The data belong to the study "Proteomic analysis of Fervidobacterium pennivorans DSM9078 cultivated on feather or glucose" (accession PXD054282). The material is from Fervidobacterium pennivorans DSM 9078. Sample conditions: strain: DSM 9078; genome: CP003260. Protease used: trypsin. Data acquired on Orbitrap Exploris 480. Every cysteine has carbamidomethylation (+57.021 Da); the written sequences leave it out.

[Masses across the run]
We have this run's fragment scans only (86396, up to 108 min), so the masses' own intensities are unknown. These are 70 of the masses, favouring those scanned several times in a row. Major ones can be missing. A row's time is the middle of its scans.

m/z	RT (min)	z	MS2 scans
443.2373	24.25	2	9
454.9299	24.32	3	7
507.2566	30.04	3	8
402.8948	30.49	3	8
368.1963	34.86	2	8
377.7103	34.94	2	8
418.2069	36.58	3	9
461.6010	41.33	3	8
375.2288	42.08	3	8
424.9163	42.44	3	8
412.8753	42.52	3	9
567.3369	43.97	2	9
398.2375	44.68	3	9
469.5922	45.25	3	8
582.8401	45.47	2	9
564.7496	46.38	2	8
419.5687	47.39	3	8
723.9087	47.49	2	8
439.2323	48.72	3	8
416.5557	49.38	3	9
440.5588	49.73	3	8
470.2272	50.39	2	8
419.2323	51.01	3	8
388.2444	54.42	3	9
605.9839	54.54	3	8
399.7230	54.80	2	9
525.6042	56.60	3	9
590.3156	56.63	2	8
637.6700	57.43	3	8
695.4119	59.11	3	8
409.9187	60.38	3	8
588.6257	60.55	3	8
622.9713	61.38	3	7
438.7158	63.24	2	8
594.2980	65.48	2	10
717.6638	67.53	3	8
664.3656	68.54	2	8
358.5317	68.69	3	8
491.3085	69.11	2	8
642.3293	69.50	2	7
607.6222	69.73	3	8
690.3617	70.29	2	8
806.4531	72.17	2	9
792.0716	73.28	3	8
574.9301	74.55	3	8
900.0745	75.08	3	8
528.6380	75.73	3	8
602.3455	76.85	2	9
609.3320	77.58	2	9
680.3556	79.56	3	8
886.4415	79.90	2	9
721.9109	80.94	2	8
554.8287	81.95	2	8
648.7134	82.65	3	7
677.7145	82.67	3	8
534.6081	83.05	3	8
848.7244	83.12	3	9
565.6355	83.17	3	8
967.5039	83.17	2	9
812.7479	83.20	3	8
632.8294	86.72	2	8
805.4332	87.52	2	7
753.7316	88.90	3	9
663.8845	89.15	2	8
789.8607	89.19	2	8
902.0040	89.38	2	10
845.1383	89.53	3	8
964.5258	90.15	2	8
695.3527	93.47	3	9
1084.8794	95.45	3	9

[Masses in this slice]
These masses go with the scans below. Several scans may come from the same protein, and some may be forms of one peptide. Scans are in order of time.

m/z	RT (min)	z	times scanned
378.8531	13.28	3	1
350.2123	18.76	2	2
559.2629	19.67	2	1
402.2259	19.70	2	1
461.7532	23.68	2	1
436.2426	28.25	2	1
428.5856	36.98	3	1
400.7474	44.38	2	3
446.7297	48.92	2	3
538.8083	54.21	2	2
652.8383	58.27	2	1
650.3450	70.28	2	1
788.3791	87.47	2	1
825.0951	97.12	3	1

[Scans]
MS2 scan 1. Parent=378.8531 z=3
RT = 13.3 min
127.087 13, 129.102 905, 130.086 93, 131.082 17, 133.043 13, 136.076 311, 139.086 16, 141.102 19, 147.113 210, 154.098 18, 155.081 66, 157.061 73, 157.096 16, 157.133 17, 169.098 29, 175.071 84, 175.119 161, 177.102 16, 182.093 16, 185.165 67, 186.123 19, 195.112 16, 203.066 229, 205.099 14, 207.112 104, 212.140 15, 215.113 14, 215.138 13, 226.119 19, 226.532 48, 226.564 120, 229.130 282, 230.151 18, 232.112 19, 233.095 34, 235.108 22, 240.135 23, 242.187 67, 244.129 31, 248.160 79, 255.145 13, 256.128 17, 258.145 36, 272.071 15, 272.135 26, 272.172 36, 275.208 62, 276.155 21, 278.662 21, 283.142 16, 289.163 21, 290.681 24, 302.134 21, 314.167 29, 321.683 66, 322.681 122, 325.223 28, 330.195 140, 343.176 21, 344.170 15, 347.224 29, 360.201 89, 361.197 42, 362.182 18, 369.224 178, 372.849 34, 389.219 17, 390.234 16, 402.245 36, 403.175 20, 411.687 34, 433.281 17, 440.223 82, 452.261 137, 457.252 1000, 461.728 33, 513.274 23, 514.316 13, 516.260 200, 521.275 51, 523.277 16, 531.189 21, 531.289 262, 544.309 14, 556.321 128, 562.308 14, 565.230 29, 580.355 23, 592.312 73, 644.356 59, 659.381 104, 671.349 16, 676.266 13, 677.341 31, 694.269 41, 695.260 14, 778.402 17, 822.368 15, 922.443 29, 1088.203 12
Peaks accounted for:
y1+: 147.113
y2+: 276.155
y4+: 565.230
y5+: 694.269
y6+: 822.368
y6++: 411.687
y1-H2O+: 129.102
y1-NH3+: 130.086
y2-H2O+: 258.145
y5-H2O+: 676.266
y6-NH3++: 403.175
b2-H2O+: 182.093
b4-H2O++: 212.140
parent-H2O+++: 372.849
Imm-C(cam): 133.043
Possible peptides:
#1 QALKECEEK - strong, 90%

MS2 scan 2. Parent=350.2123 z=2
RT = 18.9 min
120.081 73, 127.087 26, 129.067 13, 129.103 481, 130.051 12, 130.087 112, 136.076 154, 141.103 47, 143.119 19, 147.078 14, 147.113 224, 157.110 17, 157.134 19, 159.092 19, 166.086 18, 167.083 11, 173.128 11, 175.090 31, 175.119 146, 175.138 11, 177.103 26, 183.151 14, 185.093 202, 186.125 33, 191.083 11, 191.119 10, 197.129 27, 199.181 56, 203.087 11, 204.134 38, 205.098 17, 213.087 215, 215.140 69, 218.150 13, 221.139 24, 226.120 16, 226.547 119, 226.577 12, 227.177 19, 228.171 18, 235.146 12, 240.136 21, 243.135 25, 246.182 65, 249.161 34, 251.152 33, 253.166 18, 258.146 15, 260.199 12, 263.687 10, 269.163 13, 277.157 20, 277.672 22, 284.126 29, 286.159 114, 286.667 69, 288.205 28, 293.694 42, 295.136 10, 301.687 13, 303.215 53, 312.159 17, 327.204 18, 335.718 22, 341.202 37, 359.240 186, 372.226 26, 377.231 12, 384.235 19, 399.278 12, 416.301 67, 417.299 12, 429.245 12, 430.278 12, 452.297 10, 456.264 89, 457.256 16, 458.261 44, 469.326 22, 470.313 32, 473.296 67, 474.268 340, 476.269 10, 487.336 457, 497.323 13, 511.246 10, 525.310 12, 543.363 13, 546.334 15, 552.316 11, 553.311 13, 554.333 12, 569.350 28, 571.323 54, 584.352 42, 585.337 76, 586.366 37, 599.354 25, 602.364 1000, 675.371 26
Peaks accounted for: no assignments
Possible peptides: unidentified

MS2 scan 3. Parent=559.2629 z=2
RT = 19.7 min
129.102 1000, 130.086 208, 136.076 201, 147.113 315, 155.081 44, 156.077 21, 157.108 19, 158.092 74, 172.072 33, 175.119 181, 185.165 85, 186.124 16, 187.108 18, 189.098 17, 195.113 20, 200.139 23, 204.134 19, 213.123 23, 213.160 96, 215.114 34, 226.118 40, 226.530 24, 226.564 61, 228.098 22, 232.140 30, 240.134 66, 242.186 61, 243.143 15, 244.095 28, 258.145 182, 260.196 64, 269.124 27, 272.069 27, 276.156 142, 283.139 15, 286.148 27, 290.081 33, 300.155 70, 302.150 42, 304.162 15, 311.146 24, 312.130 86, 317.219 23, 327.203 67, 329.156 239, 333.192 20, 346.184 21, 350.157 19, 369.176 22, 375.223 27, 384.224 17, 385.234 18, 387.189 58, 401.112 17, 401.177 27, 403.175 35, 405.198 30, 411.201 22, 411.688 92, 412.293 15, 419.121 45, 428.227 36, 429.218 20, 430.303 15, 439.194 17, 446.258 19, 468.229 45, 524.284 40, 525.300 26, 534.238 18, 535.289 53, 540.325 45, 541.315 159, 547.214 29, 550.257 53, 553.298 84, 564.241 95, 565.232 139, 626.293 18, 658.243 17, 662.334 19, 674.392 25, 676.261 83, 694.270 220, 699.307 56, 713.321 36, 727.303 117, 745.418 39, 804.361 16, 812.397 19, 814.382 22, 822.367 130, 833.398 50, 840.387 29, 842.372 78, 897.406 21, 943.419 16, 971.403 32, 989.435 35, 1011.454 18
Compared with scan 1, this peptide measures about 17.03 Da lighter. Shared peaks include that scan's y1+, y2+, y4+, y5+, y6+ and y6++.
Peaks accounted for:
y1+: 147.113
y2+: 276.156
y3+: 405.198
y4+: 565.232
y5+: 694.270
y6+: 822.367
y6++: 411.688
y7++: 468.229
b5+: 553.298
b7+: 842.372
y1-H2O+: 129.102
y1-NH3+: 130.086
y2-H2O+: 258.145
y3-H2O+: 387.189
y4-H2O+: 547.214
y5-H2O+: 676.261
y6-H2O+: 804.361
y6-NH3++: 403.175
b5-H2O+: 535.289
a2+: 155.081
a5+: 525.300
a7+: 814.382
parent-H2O++: 550.257
internal ECE-H2O: 401.112
internal ECE: 419.121
Possible peptides:
#1 [Gln->pyro-Glu]-QALKECEEK - very strong, 99%

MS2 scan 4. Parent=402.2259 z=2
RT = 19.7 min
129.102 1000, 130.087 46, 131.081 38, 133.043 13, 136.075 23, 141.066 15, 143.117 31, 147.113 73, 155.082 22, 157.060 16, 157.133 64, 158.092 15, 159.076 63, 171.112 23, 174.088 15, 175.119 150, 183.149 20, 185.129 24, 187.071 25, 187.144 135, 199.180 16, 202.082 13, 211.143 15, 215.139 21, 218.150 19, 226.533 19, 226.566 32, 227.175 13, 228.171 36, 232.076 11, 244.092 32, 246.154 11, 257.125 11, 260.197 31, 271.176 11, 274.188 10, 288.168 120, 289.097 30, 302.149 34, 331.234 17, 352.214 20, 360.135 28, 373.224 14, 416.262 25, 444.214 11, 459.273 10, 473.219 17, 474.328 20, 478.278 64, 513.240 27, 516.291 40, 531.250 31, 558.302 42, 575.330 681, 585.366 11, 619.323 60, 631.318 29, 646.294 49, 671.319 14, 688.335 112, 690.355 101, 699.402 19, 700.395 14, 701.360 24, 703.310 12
Peaks accounted for:
y1+: 147.113
y2+: 218.150
y3+: 331.234
y5+: 619.323
y6+: 690.355
b2+: 185.129
b4+: 473.219
y1-H2O+: 129.102
y1-NH3+: 130.087
a2+: 157.133
Imm-C(cam): 133.043
Possible peptides:
#1 LACQIAK - strong, 90%

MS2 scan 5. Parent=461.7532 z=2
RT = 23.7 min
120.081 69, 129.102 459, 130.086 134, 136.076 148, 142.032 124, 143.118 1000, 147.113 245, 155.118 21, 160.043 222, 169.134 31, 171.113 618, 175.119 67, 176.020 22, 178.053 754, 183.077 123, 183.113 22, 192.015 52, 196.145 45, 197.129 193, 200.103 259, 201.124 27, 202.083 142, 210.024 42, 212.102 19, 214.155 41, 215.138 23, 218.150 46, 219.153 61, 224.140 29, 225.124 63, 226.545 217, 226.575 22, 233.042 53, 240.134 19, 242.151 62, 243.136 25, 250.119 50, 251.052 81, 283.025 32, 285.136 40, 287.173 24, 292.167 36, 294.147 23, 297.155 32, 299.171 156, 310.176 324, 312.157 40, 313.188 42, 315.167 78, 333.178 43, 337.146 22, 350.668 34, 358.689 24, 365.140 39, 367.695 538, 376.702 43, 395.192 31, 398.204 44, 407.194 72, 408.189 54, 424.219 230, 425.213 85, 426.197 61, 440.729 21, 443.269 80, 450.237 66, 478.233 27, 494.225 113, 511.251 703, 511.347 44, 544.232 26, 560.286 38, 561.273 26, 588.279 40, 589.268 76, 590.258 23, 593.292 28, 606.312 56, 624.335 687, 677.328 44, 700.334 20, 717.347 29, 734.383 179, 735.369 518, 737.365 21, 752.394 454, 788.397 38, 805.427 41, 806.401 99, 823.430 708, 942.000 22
Peaks accounted for:
y1+: 147.113
y2+: 310.176
y3+: 424.219
y4+: 511.251
y5+: 624.335
y6+: 752.394
y6++: 376.702
y7+: 823.430
b2+: 171.113
b3+: 299.171
y1-H2O+: 129.102
y1-NH3+: 130.086
y2-H2O+: 292.167
y3-NH3+: 407.194
y4-NH3+: 494.225
y6-H2O+: 734.383
y6-NH3+: 735.369
y6-H2O++: 367.695
y7-H2O+: 805.427
y7-NH3+: 806.401
a2+: 143.118
internal LS-H2O: 183.113
internal AQ: 200.103
internal LS: 201.124
internal SN: 202.083
internal QL-CO: 214.155
internal QL: 242.151
internal LSN-H2O: 297.155
internal AQL: 313.188
internal LSN: 315.167
internal LSNY: 478.233
Imm-Y: 136.076
Possible peptides:
#1 VAQLSNYK - very strong, 99%

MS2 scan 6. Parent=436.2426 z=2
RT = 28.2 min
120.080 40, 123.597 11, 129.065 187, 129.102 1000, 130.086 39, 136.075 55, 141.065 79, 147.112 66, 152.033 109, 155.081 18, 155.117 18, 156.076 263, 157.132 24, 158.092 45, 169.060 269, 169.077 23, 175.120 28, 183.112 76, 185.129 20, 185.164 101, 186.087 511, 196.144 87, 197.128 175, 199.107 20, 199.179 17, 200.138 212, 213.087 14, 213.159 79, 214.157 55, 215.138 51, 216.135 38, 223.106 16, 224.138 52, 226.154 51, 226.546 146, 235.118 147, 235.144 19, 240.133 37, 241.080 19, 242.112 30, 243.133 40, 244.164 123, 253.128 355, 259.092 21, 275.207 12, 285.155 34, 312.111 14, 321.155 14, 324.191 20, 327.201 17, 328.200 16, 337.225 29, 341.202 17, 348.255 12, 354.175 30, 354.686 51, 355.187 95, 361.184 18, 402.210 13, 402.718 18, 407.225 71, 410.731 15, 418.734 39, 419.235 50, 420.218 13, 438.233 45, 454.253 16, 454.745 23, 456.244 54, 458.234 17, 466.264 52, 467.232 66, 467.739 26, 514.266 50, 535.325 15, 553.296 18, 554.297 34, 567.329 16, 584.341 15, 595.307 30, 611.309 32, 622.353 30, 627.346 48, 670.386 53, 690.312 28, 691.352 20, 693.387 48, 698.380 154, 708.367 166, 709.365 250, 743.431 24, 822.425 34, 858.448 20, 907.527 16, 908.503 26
Peaks accounted for: no assignments
Possible peptides: unassigned

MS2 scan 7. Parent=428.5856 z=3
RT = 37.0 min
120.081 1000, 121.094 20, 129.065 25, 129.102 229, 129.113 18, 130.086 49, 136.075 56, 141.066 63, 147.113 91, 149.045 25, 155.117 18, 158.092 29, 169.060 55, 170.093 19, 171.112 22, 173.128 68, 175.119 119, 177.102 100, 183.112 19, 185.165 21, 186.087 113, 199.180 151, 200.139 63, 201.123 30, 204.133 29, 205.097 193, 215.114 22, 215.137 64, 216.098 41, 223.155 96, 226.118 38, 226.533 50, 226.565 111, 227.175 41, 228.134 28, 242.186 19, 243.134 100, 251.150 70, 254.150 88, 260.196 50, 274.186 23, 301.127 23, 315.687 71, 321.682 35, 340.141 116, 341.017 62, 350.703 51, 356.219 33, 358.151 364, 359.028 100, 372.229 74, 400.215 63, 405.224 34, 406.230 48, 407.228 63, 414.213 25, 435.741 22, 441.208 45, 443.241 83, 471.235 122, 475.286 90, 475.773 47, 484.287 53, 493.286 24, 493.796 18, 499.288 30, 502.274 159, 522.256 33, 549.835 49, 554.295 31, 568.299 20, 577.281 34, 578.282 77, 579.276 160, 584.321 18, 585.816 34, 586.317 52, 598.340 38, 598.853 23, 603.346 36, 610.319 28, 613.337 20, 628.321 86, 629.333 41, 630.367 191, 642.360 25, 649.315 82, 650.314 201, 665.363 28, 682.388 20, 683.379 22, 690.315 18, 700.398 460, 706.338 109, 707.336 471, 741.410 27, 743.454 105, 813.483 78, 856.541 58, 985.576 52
Peaks accounted for:
y1+: 175.119
y2+: 274.186
y4+: 502.274
y5+: 630.367
y5++: 315.687
y6+: 743.454
y6++: 372.229
y7+: 856.541
y8+: 985.576
y8++: 493.286
y9++: 549.835
b2+: 186.087
y5-NH3+: 613.337
y8-H2O++: 484.287
y10-NH3++: 598.340
b2-NH3+: 169.060
a2+: 158.092
Imm-R: 129.113
Possible peptides:
#1 ANIELLKNNVR - very strong, 99%

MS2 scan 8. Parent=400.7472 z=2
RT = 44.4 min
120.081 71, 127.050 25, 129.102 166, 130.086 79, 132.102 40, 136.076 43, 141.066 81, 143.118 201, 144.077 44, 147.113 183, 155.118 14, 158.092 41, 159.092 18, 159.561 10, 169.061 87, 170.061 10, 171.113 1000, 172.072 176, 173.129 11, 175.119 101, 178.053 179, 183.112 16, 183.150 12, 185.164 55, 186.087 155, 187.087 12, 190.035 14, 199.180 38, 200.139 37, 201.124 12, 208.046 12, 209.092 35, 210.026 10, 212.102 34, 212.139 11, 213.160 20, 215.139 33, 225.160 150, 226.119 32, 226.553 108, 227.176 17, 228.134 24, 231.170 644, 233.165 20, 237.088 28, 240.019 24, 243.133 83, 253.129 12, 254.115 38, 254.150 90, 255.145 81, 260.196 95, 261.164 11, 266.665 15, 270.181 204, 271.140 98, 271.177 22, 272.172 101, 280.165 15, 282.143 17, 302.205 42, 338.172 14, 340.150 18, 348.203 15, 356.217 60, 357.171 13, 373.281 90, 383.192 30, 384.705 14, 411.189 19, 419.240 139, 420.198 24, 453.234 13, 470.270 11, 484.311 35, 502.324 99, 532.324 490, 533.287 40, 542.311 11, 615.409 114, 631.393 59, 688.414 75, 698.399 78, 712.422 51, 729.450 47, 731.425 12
Relative to scan 7, the neutral mass is about 483.26 Da lighter. Shared peaks include scan 7's b2+. Moved by the same mass: scan 7's y5+ to 147.113 (y1+ here), y6+ to 260.196 (y2+ here), y7+ to 373.281 (y3+ here), y8+ to 502.324 (y4+ here).
Peaks accounted for:
y1+: 147.113
y2+: 260.196
y3+: 373.281
y4+: 502.324
y5+: 615.409
y6+: 729.450
b2+: 186.087
y1-H2O+: 129.102
y1-NH3+: 130.086
y4-H2O+: 484.311
y6-NH3+: 712.422
b2-NH3+: 169.061
b3-NH3+: 282.143
b4-NH3+: 411.189
a2+: 158.092
a3+: 271.177
Possible peptides:
#1 ANIELLK - strong, 90%
#2 ANLEILK - very weak, 5%
Probable co-eluting peptide: NGVLFPR (2+), giving b2+ 172.072, y1+ 175.119, b3+ 271.140, y2+ 272.172, y3+ 419.240, y4+ 532.324, y5+ 631.393, y6+ 688.414

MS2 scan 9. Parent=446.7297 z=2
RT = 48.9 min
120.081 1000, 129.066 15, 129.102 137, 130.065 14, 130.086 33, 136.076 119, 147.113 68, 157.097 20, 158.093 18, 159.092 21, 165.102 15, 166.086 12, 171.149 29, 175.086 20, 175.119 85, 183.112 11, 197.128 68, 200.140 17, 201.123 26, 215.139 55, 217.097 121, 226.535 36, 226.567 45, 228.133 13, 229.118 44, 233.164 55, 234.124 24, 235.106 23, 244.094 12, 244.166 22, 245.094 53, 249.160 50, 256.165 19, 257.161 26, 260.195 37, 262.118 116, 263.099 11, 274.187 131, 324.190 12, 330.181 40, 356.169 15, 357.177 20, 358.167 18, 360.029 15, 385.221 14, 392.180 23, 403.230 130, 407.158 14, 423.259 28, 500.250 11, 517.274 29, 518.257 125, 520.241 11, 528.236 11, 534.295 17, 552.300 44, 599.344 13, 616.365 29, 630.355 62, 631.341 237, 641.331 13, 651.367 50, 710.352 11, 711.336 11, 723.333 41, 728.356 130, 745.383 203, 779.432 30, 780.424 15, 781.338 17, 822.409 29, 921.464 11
Peaks accounted for:
y1+: 147.113
y5+: 517.274
y6+: 630.355
y7+: 745.383
b2+: 263.099
y1-H2O+: 129.102
y1-NH3+: 130.086
y2-H2O+: 200.140
y2-NH3+: 201.123
y3-H2O+: 257.161
y5-NH3+: 500.250
y7-NH3+: 728.356
b2-H2O+: 245.094
a2+: 235.106
internal GA: 129.066
internal DI: 229.118
internal DIQ: 357.177
Imm-F: 120.081
Possible peptides:
#1 FDIQNGAK - strong, 90%

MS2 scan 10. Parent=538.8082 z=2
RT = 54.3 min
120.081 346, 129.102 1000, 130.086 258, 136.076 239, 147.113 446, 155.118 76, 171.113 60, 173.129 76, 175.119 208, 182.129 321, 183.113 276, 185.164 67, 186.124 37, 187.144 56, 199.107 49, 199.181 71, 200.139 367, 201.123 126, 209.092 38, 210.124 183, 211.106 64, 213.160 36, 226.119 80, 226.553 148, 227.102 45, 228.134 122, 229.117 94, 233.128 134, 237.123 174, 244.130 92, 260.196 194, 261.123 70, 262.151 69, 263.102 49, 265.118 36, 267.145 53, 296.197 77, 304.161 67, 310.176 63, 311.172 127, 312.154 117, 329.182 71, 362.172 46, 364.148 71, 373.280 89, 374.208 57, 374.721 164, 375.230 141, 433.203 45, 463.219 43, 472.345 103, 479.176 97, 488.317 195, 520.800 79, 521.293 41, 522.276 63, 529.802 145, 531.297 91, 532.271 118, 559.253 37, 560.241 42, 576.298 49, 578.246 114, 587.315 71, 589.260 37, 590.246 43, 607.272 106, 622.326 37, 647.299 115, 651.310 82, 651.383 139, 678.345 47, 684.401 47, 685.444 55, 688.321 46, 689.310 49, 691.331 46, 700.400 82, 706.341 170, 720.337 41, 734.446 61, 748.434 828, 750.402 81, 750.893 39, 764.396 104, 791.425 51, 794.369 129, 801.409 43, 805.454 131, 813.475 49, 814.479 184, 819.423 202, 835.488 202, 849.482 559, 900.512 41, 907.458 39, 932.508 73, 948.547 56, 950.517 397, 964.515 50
Peaks accounted for:
y1+: 175.119
y2+: 262.151
y3+: 375.230
y4+: 488.317
y5+: 651.383
y6+: 748.434
y6++: 374.721
y7+: 849.482
y8+: 948.547
b2+: 228.134
b3+: 329.182
b2-H2O+: 210.124
b2-NH3+: 211.106
b3-H2O+: 311.172
b3-NH3+: 312.154
a2+: 200.139
parent-H2O++: 529.802
internal TPY: 362.172
internal PYL: 374.208
Imm-Y: 136.076
Possible peptides:
#1 QVTPYLLSR - very strong, 99%
Probable co-eluting peptide: EGKFDKLFDVEER (3+), giving y2+ 304.161, y3+ 433.203, y4+ 532.271, y5+ 647.299, y6+ 794.369

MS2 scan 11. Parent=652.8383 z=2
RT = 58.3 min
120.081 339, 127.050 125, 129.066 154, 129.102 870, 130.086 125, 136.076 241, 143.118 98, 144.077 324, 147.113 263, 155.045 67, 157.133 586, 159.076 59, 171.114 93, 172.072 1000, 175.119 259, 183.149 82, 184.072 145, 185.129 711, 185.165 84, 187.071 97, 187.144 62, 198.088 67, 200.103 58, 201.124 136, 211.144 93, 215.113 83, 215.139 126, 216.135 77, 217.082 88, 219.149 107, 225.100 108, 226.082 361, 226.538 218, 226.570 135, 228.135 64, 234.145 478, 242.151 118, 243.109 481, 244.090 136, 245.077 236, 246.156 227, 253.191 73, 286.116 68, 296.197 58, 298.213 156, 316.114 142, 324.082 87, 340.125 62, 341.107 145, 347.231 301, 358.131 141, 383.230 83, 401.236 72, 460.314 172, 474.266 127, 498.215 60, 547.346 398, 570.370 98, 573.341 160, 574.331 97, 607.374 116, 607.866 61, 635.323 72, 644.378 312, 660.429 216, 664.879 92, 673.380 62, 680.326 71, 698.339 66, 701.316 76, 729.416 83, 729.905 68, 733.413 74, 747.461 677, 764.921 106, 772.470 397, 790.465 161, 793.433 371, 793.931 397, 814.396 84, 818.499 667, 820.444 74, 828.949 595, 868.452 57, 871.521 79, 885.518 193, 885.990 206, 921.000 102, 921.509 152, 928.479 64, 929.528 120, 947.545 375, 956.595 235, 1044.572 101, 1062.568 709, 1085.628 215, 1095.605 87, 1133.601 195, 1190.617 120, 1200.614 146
Peaks accounted for:
y1+: 147.113
y2+: 234.145
y3+: 347.231
y4+: 460.314
y5+: 547.346
y6+: 660.429
y7+: 747.461
y8+: 818.499
y9+: 947.545
y10+: 1062.568
y11+: 1133.601
y12+: 1190.617
b2+: 172.072
b3+: 243.109
b4+: 358.131
y1-H2O+: 129.102
y1-NH3+: 130.086
y2-H2O+: 216.135
y8-NH3++: 401.236
y9-H2O+: 929.528
b2-NH3+: 155.045
b3-H2O+: 225.100
b3-NH3+: 226.082
b4-H2O+: 340.125
b4-NH3+: 341.107
a2+: 144.077
a3+: 215.113
internal GA: 129.066
internal AS: 159.076
internal AD: 187.071
internal SL: 201.124
internal DE-CO: 217.082
internal DE: 245.077
internal ADE: 316.114
Possible peptides:
#1 NGADEASLSLLSK - strong, 85%
#2 NGADEASLSLISK - very weak, 15%

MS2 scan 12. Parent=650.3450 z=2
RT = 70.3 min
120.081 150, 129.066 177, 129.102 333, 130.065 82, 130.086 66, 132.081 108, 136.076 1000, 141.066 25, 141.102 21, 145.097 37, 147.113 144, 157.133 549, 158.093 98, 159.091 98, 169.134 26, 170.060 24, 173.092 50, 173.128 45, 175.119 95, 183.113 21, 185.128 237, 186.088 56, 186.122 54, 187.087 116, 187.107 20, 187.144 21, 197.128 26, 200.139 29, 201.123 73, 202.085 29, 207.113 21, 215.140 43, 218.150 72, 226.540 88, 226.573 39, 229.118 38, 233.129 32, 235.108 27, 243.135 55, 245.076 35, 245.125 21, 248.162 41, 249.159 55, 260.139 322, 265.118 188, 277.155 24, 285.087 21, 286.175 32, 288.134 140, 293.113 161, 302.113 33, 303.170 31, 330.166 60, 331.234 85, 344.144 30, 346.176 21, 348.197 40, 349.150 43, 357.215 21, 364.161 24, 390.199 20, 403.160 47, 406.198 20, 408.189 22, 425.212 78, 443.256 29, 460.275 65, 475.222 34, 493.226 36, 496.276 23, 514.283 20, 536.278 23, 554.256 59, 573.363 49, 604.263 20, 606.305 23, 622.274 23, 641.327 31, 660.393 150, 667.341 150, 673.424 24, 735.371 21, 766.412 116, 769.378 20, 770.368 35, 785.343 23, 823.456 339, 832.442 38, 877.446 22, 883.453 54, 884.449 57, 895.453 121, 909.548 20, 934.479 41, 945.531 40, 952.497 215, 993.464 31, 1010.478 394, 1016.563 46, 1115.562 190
Peaks accounted for:
y1+: 147.113
y2+: 218.150
y3+: 331.234
y4+: 460.275
y5+: 573.363
y6+: 660.393
y7+: 823.456
y8+: 952.497
y9+: 1115.562
b2+: 185.128
y1-H2O+: 129.102
y1-NH3+: 130.086
y2-H2O+: 200.139
y2-NH3+: 201.123
y8-H2O+: 934.479
a2+: 157.133
internal SLE: 330.166
internal LYE: 406.198
internal EYSL: 493.226
Imm-Y: 136.076
Possible peptides:
#1 ALYEYSLELAK - very strong, 99%
Probable co-eluting peptide: TWDEVLEYSR (2+), giving y1+ 175.119, b2+ 288.134, b3+ 403.160, y3+ 425.212, y4+ 554.256, y5+ 667.341, y6+ 766.412, y7+ 895.453, y8+ 1010.478

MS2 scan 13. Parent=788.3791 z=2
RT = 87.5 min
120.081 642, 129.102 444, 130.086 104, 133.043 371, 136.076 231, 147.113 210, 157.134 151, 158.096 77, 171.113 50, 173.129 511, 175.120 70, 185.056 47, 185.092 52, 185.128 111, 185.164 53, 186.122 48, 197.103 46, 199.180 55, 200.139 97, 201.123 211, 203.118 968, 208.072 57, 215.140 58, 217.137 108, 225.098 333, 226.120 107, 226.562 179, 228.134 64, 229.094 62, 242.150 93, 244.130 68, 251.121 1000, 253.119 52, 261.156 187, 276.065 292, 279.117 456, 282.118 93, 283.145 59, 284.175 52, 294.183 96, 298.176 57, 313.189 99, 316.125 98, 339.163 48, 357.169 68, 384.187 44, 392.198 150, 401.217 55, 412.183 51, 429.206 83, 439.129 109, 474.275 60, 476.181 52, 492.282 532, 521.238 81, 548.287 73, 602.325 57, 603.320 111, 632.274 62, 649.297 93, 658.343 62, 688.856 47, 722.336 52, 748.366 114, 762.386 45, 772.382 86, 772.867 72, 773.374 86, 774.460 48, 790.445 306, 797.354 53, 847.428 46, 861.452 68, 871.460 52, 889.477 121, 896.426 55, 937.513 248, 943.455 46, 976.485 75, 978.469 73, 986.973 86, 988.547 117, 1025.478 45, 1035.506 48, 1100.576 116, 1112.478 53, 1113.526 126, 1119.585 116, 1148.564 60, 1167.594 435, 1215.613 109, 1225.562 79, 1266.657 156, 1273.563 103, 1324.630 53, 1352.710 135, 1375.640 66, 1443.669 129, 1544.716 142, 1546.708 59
Peaks accounted for:
y1+: 147.113
y2+: 294.183
y4+: 492.282
y7+: 790.445
y8+: 937.513
y9+: 1100.576
y10+: 1215.613
y11+: 1375.640
b2+: 201.123
b4+: 476.181
y1-H2O+: 129.102
y1-NH3+: 130.086
y4-H2O+: 474.275
y5-H2O+: 602.325
y5-NH3+: 603.320
a2+: 173.129
internal CDY: 439.129
Imm-F: 120.081
Imm-C(cam): 133.043
Imm-Y: 136.076
Possible peptides:
#1 SLCDYFGLQPTFK - very strong, 99%
Probable co-eluting peptide: FMLSGGNITGLCHDIVQEMNK (3+), giving y2+ 261.156, b2+ 279.117, b3+ 392.198, y4+ 521.238, y5+ 649.297, y6+ 748.366, y7+ 861.452, b10+ 978.469, y10+ 1273.563, y12+ 1443.669, y13+ 1544.716

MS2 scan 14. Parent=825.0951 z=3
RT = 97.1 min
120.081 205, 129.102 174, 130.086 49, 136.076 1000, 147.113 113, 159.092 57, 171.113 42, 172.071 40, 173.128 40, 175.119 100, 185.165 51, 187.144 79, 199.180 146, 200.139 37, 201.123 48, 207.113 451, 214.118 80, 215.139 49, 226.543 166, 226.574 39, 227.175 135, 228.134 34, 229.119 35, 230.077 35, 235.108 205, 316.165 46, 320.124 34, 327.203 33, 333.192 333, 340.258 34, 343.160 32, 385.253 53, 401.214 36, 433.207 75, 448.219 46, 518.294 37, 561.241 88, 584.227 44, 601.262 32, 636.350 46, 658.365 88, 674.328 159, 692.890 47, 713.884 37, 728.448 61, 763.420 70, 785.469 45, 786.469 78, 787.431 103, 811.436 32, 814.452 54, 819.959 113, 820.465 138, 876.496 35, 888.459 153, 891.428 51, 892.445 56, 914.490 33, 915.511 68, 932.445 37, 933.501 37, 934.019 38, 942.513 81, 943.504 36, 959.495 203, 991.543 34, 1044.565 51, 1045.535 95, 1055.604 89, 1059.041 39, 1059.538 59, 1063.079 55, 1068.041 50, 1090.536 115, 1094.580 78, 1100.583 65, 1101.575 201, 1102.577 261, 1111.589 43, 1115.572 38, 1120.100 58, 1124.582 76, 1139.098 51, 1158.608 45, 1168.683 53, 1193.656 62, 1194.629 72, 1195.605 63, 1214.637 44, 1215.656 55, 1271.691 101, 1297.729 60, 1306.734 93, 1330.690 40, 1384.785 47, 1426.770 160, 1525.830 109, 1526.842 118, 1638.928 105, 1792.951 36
Peaks accounted for:
y1+: 147.113
y2+: 333.192
y3+: 448.219
y5+: 658.365
y6+: 814.452
y7+: 942.513
y8+: 1055.604
y9+: 1168.683
y10+: 1297.729
y11+: 1426.770
y11++: 713.884
y12+: 1525.830
y12++: 763.420
y13+: 1638.928
y13++: 819.959
y14++: 876.496
y18++: 1063.079
y19++: 1120.100
b2+: 235.108
y1-H2O+: 129.102
y1-NH3+: 130.086
y2-NH3+: 316.165
y13-NH3++: 811.436
y19-NH3++: 1111.589
a2+: 207.113
internal DNI: 343.160
Imm-Y: 136.076
Imm-W: 159.092
y13++ isotope: 820.465
y12+ isotope: 1526.842
Possible peptides:
#1 YANGSDNILVEELLQRPIDWK - very strong, 99%
Probable co-eluting peptide: LLLMTRPAFGGNLMATIICPER (3+), giving y1+ 175.119, b2+ 227.175, b3+ 340.258, y3+ 401.214, y4+ 561.241, y5+ 674.328, b6+ 728.448, y7+ 888.459, y8+ 959.495, y9+ 1090.536, b12+ 1271.691, b13+ 1384.785

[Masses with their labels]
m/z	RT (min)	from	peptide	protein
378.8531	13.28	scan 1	QALKECEEK	psuG
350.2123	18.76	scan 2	unlabelled	-
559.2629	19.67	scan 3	[Gln->pyro-Glu]-QALKECEEK	psuG
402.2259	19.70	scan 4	LACQIAK	psuG
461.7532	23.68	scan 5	VAQLSNYK	psuG
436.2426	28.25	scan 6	unlabelled	-
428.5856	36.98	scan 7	ANIELLKNNVR	psuG
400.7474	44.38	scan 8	ANIELLK	psuG
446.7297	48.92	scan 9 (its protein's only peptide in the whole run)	FDIQNGAK	Cold shock domain-containing protein (A0A7V4KCY2) (rests on one peptide)
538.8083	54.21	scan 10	QVTPYLLSR	psuG
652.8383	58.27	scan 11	NGADEASLSLLSK	DUF4127 family protein (H9UC86)
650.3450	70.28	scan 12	ALYEYSLELAK	DUF4127 family protein (H9UC86)
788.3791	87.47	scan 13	SLCDYFGLQPTFK	DUF4127 family protein (H9UC86)
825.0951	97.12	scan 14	YANGSDNILVEELLQRPIDWK	DUF4127 family protein (H9UC86)

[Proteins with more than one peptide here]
- Scans 1, 3, 4, 5, 7, 8 and 10: 6 peptides of Pseudouridine-5'-phosphate glycosidase (psuG, H9UDN8). These scans cover residues 242-250, 256-272 and 276-293 of its 302 residues.
- Scans 11, 12, 13 and 14: 4 peptides of DUF4127 family protein (Ferpe_1020, H9UC86). These scans cover residues 156-166, 246-271 and 366-386 of its 516 residues.